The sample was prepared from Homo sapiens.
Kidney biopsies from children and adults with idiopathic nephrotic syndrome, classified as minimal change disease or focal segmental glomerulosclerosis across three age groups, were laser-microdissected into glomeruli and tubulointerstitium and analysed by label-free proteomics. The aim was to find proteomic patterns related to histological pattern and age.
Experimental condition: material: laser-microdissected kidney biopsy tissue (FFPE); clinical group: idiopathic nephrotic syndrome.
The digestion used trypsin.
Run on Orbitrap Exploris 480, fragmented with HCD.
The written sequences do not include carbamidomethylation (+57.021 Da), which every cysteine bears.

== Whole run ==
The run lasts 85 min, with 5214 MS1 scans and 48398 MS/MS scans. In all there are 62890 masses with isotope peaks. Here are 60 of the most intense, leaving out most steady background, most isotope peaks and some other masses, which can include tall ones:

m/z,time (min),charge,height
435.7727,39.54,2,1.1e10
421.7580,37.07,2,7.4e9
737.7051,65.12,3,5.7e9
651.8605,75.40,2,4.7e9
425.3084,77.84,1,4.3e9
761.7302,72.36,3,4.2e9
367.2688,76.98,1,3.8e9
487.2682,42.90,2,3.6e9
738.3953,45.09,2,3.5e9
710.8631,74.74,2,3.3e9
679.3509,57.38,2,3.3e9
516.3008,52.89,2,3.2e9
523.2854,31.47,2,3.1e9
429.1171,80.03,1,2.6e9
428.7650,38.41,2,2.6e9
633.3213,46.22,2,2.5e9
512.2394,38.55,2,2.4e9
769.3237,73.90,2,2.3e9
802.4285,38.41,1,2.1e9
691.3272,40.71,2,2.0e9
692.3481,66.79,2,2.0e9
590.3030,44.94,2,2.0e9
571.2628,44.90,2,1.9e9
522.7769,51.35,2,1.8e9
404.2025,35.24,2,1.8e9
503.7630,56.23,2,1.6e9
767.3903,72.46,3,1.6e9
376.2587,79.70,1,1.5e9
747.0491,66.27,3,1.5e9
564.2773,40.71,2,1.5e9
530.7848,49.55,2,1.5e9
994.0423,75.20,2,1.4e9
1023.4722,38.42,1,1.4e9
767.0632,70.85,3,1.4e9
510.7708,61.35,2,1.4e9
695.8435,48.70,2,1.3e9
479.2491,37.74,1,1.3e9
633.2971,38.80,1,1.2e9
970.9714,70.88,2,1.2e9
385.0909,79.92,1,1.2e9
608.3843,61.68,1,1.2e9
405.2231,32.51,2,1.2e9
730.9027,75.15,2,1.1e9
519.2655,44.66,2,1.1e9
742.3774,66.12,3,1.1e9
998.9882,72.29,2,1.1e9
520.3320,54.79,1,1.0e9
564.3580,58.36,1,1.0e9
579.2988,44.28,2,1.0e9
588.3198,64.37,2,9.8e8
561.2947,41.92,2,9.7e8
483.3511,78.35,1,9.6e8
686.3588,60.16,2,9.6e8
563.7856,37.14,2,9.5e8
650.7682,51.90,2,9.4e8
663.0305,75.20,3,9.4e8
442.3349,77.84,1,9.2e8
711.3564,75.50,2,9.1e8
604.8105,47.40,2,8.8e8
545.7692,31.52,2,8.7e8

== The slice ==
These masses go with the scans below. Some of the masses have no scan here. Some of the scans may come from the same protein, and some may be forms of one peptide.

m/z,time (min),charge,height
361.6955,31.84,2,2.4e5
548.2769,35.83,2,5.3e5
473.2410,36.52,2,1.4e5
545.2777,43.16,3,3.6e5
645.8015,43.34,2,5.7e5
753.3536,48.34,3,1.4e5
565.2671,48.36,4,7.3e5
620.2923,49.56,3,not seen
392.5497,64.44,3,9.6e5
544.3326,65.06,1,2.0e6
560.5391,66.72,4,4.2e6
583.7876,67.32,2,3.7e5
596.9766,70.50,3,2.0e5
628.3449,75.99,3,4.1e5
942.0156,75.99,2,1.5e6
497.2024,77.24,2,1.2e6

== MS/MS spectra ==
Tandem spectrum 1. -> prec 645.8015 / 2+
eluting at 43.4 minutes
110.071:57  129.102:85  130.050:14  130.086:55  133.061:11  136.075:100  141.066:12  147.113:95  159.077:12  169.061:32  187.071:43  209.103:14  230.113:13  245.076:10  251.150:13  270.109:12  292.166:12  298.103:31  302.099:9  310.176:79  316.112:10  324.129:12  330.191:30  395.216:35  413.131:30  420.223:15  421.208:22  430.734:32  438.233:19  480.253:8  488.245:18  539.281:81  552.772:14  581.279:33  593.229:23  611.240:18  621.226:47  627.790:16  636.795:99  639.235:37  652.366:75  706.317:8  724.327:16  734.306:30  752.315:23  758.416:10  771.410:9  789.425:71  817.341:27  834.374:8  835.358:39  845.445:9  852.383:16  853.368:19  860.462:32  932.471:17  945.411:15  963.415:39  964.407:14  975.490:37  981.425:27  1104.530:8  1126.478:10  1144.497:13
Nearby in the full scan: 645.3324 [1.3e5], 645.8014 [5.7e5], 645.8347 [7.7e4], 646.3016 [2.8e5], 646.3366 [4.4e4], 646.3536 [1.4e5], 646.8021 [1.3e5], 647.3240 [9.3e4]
Fragment matches:
m/z 147.113: y1
m/z 310.176: y2
m/z 438.233: y3
m/z 539.281: y4
m/z 652.366: y5
m/z 789.425: y6
m/z 395.216: y6^2
m/z 860.462: y7
m/z 430.734: y7^2
m/z 975.490: y8
m/z 488.245: y8^2
m/z 1104.530: y9
m/z 552.772: y9^2
m/z 581.279: y10^2
m/z 187.071: b2
m/z 316.112: b3
m/z 639.235: b6
m/z 752.315: b7
m/z 853.368: b8
m/z 981.425: b9
m/z 1144.497: b10
m/z 129.102: y1-H2O
m/z 130.086: y1-NH3
m/z 292.166: y2-H2O
m/z 420.223: y3-H2O
m/z 421.208: y3-NH3
m/z 771.410: y6-H2O
m/z 169.061: b2-H2O
m/z 298.103: b3-H2O
m/z 413.131: b4-H2O
m/z 621.226: b6-H2O
m/z 734.306: b7-H2O
m/z 835.358: b8-H2O
m/z 963.415: b9-H2O
m/z 964.407: b9-NH3
m/z 1126.478: b10-H2O
m/z 159.077: a2
m/z 611.240: a6
m/z 724.327: a7
m/z 636.795: prec-H2O^2
m/z 209.103: internal AH
m/z 230.113: internal TQ
m/z 245.076: internal ED
m/z 251.150: internal HL
m/z 302.099: internal GED
m/z 324.129: internal DAH
m/z 480.253: internal HLTQ
m/z 110.071: immonium H
m/z 136.075: immonium Y
Matches:
1) EGEDAHLTQYK - 0.99
From: Keratin, type I cytoskeletal 17 (KRT17, Q04695) (or a close relative), a common contaminant

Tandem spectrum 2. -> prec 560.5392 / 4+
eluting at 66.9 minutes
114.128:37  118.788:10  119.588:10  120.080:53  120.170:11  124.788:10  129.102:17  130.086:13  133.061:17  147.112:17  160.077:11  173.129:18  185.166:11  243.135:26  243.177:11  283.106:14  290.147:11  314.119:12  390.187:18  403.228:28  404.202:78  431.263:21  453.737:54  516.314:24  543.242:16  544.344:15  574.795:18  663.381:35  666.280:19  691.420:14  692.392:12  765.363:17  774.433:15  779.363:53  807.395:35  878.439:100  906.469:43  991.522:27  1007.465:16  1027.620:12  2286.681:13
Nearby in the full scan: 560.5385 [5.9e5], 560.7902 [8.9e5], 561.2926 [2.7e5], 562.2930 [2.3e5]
Fragment matches:
m/z 147.112: y1
m/z 403.228: y4
m/z 516.314: y5
m/z 663.381: y6
m/z 807.395: b7
m/z 404.202: b7^2
m/z 906.469: b8
m/z 453.737: b8^2
m/z 574.795: b10^2
m/z 129.102: y1-H2O
m/z 130.086: y1-NH3
m/z 120.080: immonium F
Matches:
1) LGE[Methyl]HNIEVLEGNEQFINAAK - 0.20
2) LGEHNIE[Methyl]VLEGNEQFINAAK - 0.20
3) another sequence or form - 0.60
Same sequence; the site is what is uncertain.
From: Serine protease 1 (PRSS1, P07477) (or a close relative), if the peptide is right

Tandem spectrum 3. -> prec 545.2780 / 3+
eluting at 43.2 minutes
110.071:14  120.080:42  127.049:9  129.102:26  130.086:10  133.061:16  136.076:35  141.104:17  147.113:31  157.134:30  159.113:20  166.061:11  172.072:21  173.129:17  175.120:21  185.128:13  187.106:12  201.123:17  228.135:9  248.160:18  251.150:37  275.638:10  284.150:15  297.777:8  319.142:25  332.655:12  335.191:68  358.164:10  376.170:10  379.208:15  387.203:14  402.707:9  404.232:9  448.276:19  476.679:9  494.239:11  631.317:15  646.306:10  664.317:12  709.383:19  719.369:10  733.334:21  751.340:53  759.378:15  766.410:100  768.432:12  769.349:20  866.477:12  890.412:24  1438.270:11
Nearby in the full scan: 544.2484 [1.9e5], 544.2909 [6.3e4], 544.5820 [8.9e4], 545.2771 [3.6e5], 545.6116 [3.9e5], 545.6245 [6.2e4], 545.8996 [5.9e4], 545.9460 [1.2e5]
Fragment matches:
m/z 147.113: y1
m/z 248.160: y2
m/z 335.191: y3
m/z 448.276: y4
m/z 709.383: y6
m/z 766.410: y7
m/z 251.150: b2
m/z 379.208: b3
m/z 494.239: b4
m/z 769.349: b7
m/z 129.102: y1-H2O
m/z 130.086: y1-NH3
m/z 332.655: b6-H2O^2
m/z 751.340: b7-H2O
m/z 376.170: b7-H2O^2
m/z 159.113: internal SV-CO
m/z 172.072: internal GN
m/z 173.129: internal IS-CO
m/z 187.106: internal SV
m/z 201.123: internal IS
m/z 319.142: internal GNF
m/z 110.071: immonium H
m/z 120.080: immonium F
Matches:
1) LHQDTSSVGNFISTK - 0.99
From: Protein-glutamine gamma-glutamyltransferase 5 (TGM5, O43548)

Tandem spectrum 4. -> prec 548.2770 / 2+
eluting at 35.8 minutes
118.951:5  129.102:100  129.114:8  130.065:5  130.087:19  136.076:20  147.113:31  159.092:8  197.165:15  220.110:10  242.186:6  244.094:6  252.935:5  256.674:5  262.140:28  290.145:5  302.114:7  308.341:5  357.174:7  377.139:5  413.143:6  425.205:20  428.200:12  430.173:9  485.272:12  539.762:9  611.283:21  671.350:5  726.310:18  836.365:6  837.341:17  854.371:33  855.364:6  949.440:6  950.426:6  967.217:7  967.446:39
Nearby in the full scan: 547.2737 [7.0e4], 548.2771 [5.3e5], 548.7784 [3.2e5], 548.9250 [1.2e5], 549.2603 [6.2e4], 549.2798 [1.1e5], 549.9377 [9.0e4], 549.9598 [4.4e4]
Fragment matches:
m/z 147.113: y1
m/z 425.205: y3
m/z 611.283: y4
m/z 967.446: y7
m/z 485.272: b4
m/z 671.350: b5
m/z 949.440: b7
m/z 129.102: y1-H2O
m/z 130.087: y1-NH3
m/z 950.426: y7-NH3
m/z 539.762: prec-NH3^2
m/z 357.174: internal QVE
m/z 136.076: immonium Y
m/z 159.092: immonium W
Matches:
1) KQVEWDYK - 0.65
2) KQVEWYDK - 0.25
The order of two neighbouring residues is in doubt.
From: Guanylate-binding protein 4 (GBP4, Q96PP9), if the peptide is right

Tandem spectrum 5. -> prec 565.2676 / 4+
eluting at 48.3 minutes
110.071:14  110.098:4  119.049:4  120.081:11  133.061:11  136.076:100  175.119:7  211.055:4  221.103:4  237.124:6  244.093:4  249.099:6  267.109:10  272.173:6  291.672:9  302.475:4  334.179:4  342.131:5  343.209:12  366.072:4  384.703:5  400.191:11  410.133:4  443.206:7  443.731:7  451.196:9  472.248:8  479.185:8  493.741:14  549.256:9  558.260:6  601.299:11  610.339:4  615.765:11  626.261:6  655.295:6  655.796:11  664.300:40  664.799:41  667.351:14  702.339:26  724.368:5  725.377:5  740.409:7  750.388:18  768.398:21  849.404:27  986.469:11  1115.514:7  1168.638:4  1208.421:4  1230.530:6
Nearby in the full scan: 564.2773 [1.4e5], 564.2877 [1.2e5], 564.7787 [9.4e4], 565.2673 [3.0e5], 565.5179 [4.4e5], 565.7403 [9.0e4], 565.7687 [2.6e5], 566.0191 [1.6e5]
Fragment matches:
m/z 175.119: y1
m/z 272.173: y2
m/z 343.209: y3
m/z 472.248: y4
m/z 601.299: y5
m/z 702.339: y6
m/z 849.404: y7
m/z 986.469: y8
m/z 493.741: y8^2
m/z 1115.514: y9
m/z 558.260: y9^2
m/z 1230.530: y10
m/z 615.765: y10^2
m/z 664.300: y11^2
m/z 443.206: y11^3
m/z 244.093: b2
m/z 400.191: b3
m/z 610.339: b5
m/z 667.351: b6
m/z 334.179: b6^2
m/z 768.398: b7
m/z 384.703: b7^2
m/z 549.256: y9-H2O^2
m/z 655.295: y11-H2O^2
m/z 655.796: y11-NH3^2
m/z 750.388: b7-H2O
m/z 740.409: a7
m/z 249.099: internal EH-H2O
m/z 267.109: internal EH
m/z 342.131: internal PDE
m/z 479.185: internal PDEH
m/z 626.261: internal PDEHF
m/z 110.071: immonium H
m/z 120.081: immonium F
m/z 136.076: immonium Y
m/z 664.799: y11^2 iso1
Matches:
1) DQRPLGTYPDEHFTEEAPR - 0.99
From: Hydroperoxide isomerase ALOXE3 (ALOXE3, Q9BYJ1) (or a close relative)

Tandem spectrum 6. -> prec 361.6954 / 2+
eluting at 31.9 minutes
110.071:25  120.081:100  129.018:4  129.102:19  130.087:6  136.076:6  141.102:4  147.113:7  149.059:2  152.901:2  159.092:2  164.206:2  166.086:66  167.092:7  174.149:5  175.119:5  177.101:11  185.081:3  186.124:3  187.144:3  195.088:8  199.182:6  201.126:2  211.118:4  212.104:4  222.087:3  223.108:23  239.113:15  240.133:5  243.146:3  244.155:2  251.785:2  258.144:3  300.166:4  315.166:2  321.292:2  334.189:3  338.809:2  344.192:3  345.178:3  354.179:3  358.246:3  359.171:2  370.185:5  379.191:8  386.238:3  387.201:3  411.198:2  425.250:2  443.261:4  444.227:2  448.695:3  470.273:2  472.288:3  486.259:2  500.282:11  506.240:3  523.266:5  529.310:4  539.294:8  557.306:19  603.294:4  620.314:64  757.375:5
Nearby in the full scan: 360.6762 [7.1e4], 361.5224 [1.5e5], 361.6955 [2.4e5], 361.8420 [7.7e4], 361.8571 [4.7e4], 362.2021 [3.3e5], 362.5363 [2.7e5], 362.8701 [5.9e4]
Fragment matches:
m/z 166.086: y1
m/z 223.108: y2
m/z 186.124: b2
m/z 243.146: b3
m/z 500.282: b6
m/z 557.306: b7
m/z 539.294: b7-H2O
m/z 472.288: a6
m/z 529.310: a7
m/z 240.133: internal VAS-H2O
m/z 258.144: internal VAS
m/z 315.166: internal GVAS
m/z 120.081: immonium F
Matches:
1) KGGVASGF - 0.90
From: Gelsolin (GSN, P06396)

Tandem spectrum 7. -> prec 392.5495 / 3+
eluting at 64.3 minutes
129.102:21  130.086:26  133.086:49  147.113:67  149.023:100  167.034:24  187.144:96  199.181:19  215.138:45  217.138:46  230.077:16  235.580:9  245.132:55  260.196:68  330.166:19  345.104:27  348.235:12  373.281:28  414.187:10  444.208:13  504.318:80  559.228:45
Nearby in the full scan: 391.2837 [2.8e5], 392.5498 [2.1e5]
Fragment matches:
m/z 147.113: y1
m/z 260.196: y2
m/z 373.281: y3
m/z 187.144: y3^2
m/z 504.318: y4
m/z 215.138: b2
m/z 330.166: b3
m/z 444.208: b4
m/z 559.228: b5
m/z 129.102: y1-H2O
m/z 130.086: y1-NH3
m/z 217.138: internal IM-CO
m/z 230.077: internal N[Deamidated]N
m/z 245.132: internal IM
m/z 345.104: internal N[Deamidated]ND
Matches:
1) TLN[Deamidated]NDIMLIK - 0.65
2) TLNN[Deamidated]DIMLIK - 0.30
Same sequence; the site is what is uncertain.
From: Serine protease 1 (PRSS1, P07477)

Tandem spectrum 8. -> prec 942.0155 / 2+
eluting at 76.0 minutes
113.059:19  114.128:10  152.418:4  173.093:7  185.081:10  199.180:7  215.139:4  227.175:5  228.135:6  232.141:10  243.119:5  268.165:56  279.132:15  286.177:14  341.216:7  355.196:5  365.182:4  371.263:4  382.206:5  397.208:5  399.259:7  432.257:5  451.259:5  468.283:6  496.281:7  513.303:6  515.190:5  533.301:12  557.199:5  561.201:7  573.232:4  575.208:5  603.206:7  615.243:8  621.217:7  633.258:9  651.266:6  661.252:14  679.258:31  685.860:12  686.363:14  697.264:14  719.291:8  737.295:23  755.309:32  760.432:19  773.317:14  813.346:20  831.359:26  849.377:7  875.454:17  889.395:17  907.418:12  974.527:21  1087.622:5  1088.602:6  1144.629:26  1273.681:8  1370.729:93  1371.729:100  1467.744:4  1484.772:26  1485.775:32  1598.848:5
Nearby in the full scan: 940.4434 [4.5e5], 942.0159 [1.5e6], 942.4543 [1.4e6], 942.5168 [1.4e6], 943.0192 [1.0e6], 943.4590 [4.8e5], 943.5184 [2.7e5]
Fragment matches:
m/z 232.141: y2
m/z 432.257: y4
m/z 533.301: y5
m/z 760.432: y7
m/z 875.454: y8
m/z 974.527: y9
m/z 1087.622: y10
m/z 1144.629: y11
m/z 1273.681: y12
m/z 1370.729: y13
m/z 685.860: y13^2
m/z 1484.772: y14
m/z 173.093: b2
m/z 286.177: b3
m/z 399.259: b4
m/z 513.303: b5
m/z 1467.744: y14-NH3
m/z 268.165: b3-H2O
m/z 496.281: b5-NH3
m/z 371.263: a4
m/z 341.216: internal LLN
m/z 397.208: internal PEGL
m/z 686.363: y13^2 iso1
m/z 1371.729: y13 iso1
m/z 1485.775: y14 iso1
Matches:
1) ATLLNPEGLVDQVTSIGR - 0.99
From: Hydroperoxide isomerase ALOXE3 (ALOXE3, Q9BYJ1)

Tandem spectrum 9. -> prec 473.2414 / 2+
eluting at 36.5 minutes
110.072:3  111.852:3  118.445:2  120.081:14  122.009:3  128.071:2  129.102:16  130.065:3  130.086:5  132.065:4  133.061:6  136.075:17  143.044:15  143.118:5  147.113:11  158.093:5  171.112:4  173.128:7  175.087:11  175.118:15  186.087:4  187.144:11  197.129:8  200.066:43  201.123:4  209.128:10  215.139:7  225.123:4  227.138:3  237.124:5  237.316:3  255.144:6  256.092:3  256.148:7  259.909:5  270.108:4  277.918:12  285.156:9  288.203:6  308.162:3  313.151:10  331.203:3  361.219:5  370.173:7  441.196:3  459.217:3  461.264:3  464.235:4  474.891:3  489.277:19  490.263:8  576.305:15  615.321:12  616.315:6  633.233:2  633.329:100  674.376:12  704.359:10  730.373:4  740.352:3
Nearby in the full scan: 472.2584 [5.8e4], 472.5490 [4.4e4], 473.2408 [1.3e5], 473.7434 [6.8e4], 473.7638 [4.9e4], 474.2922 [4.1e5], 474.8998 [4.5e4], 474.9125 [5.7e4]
Fragment matches:
m/z 175.118: y1
m/z 489.277: y4
m/z 576.305: y5
m/z 633.329: y6
m/z 200.066: b2
m/z 313.151: b3
m/z 370.173: b4
m/z 158.093: y1-NH3
m/z 615.321: y6-H2O
m/z 308.162: y6-H2O^2
m/z 285.156: a3
m/z 464.235: prec-H2O^2
m/z 143.118: internal LG-CO
m/z 171.112: internal LG
Matches:
1) [Formyl]-GNLGSKGER - 0.85
2) another sequence or form - 0.15
From: Collagen alpha-1(XVIII) chain (COL18A1, P39060)

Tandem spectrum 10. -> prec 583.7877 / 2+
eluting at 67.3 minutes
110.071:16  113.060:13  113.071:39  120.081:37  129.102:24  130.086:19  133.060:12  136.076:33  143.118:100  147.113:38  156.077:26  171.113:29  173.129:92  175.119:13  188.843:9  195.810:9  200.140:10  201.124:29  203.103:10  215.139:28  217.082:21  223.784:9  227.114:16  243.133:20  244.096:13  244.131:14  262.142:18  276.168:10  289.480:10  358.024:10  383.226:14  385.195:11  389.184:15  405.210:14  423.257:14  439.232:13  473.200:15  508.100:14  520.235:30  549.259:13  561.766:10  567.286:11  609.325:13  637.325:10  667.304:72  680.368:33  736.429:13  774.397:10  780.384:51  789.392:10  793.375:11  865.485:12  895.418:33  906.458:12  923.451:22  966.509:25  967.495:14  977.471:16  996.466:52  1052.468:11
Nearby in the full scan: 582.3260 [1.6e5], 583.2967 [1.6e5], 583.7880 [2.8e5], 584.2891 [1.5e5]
Fragment matches:
m/z 175.119: y1
m/z 276.168: y2
m/z 405.210: y3
m/z 520.235: y4
m/z 667.304: y5
m/z 780.384: y6
m/z 895.418: y7
m/z 996.466: y8
m/z 171.113: b2
m/z 143.118: a2
m/z 120.081: immonium F
Matches:
1) GITDIFDETR - 0.99
From: Serpin B12 (SERPINB12, Q96P63)

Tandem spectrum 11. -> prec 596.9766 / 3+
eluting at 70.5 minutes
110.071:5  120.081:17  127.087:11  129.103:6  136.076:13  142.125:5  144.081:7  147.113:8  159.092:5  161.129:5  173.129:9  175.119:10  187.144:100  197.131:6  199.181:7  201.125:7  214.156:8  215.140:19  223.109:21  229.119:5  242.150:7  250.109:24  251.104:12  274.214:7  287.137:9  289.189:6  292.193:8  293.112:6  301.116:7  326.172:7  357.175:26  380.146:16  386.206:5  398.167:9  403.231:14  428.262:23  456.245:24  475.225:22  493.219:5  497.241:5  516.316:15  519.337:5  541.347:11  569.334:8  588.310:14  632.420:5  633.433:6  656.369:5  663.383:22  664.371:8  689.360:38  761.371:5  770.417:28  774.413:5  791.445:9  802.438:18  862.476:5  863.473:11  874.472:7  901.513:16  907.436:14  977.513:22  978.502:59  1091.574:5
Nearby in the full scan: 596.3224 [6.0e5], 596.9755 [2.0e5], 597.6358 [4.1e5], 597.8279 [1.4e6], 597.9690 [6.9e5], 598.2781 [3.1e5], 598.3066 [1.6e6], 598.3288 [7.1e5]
Fragment matches:
m/z 147.113: y1
m/z 289.189: y3
m/z 403.231: y4
m/z 516.316: y5
m/z 663.383: y6
m/z 791.445: y7
m/z 357.175: b3
m/z 456.245: b4
m/z 569.334: b5
m/z 129.103: y1-H2O
m/z 201.125: y2-NH3
m/z 386.206: y4-NH3
m/z 774.413: y7-NH3
m/z 120.081: immonium F
Matches:
1) NIEVLEGNEQFINAAK - 0.99
From: Serine protease 1 (PRSS1, P07477) (or a close relative)

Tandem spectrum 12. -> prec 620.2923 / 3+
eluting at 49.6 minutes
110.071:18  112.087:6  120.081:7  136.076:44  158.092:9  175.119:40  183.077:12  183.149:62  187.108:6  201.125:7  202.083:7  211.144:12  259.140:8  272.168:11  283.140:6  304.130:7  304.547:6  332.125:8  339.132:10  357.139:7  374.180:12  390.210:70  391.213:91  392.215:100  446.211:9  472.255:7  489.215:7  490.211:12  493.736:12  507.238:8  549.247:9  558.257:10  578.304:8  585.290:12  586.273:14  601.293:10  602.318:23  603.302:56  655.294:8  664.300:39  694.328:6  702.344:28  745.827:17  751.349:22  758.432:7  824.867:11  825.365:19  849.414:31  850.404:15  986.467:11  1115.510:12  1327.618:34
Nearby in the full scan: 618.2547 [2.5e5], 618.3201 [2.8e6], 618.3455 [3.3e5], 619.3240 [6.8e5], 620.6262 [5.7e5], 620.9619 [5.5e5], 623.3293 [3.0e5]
Relative to scan 5, this peptide measures about 399.19 Da lighter. The peaks in common include scan 5's y5, y6, y7, y8, y8^2, y9, y9^2 and y11^2.
Fragment matches:
m/z 175.119: y1
m/z 272.168: y2
m/z 472.255: y4
m/z 601.293: y5
m/z 702.344: y6
m/z 849.414: y7
m/z 986.467: y8
m/z 493.736: y8^2
m/z 1115.510: y9
m/z 558.257: y9^2
m/z 664.300: y11^2
m/z 745.827: y12^2
m/z 824.867: y14^2
m/z 211.144: b2
m/z 158.092: y1-NH3
m/z 549.247: y9-H2O^2
m/z 655.294: y11-H2O^2
m/z 183.149: a2
m/z 110.071: immonium H
m/z 112.087: immonium R-NH3
m/z 120.081: immonium F
m/z 136.076: immonium Y
m/z 825.365: y14^2 iso1
Matches:
1) PLGTYPDEHFTEEAPR - 0.99
From: Hydroperoxide isomerase ALOXE3 (ALOXE3, Q9BYJ1) (or a close relative)

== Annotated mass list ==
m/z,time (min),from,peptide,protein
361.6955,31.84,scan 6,KGGVASGF,GSN
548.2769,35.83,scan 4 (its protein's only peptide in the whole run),KQVEWDYK (uncertain),"GBP4, if the peptide is right (rests on one peptide)"
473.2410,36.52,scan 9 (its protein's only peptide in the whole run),[Formyl]-GNLGSKGER,COL18A1 (rests on one peptide)
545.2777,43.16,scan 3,LHQDTSSVGNFISTK,TGM5
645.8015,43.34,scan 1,EGEDAHLTQYK,"KRT17 (or a close relative), a contaminant"
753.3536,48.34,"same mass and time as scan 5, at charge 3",DQRPLGTYPDEHFTEEAPR,ALOXE3 (or a close relative)
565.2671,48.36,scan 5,DQRPLGTYPDEHFTEEAPR,ALOXE3 (or a close relative)
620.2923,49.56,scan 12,PLGTYPDEHFTEEAPR,ALOXE3 (or a close relative)
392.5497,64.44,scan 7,TLN[Deamidated]NDIMLIK (site uncertain),PRSS1
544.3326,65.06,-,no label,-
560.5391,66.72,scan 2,LGE[Methyl]HNIEVLEGNEQFINAAK (only a guess),"PRSS1 (or a close relative), if the peptide is right"
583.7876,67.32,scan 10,GITDIFDETR,SERPINB12
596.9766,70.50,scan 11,NIEVLEGNEQFINAAK,PRSS1 (or a close relative)
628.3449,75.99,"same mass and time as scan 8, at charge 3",ATLLNPEGLVDQVTSIGR,ALOXE3
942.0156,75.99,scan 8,ATLLNPEGLVDQVTSIGR,ALOXE3
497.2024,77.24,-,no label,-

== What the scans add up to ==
- Scans 5, 8 and 12: 3 peptides of Hydroperoxide isomerase ALOXE3 (ALOXE3, Q9BYJ1). These scans cover residues 453-470 and 651-669 of its 711 residues. 2 of the peptides could also come from a close relative.
- Scans 7 and 11: 2 peptides of Serine protease 1 (PRSS1, P07477). These scans cover residues 77-92 and 103-112 of its 247 residues. 1 of the peptides could also come from a close relative. Scan 2 may belong here too.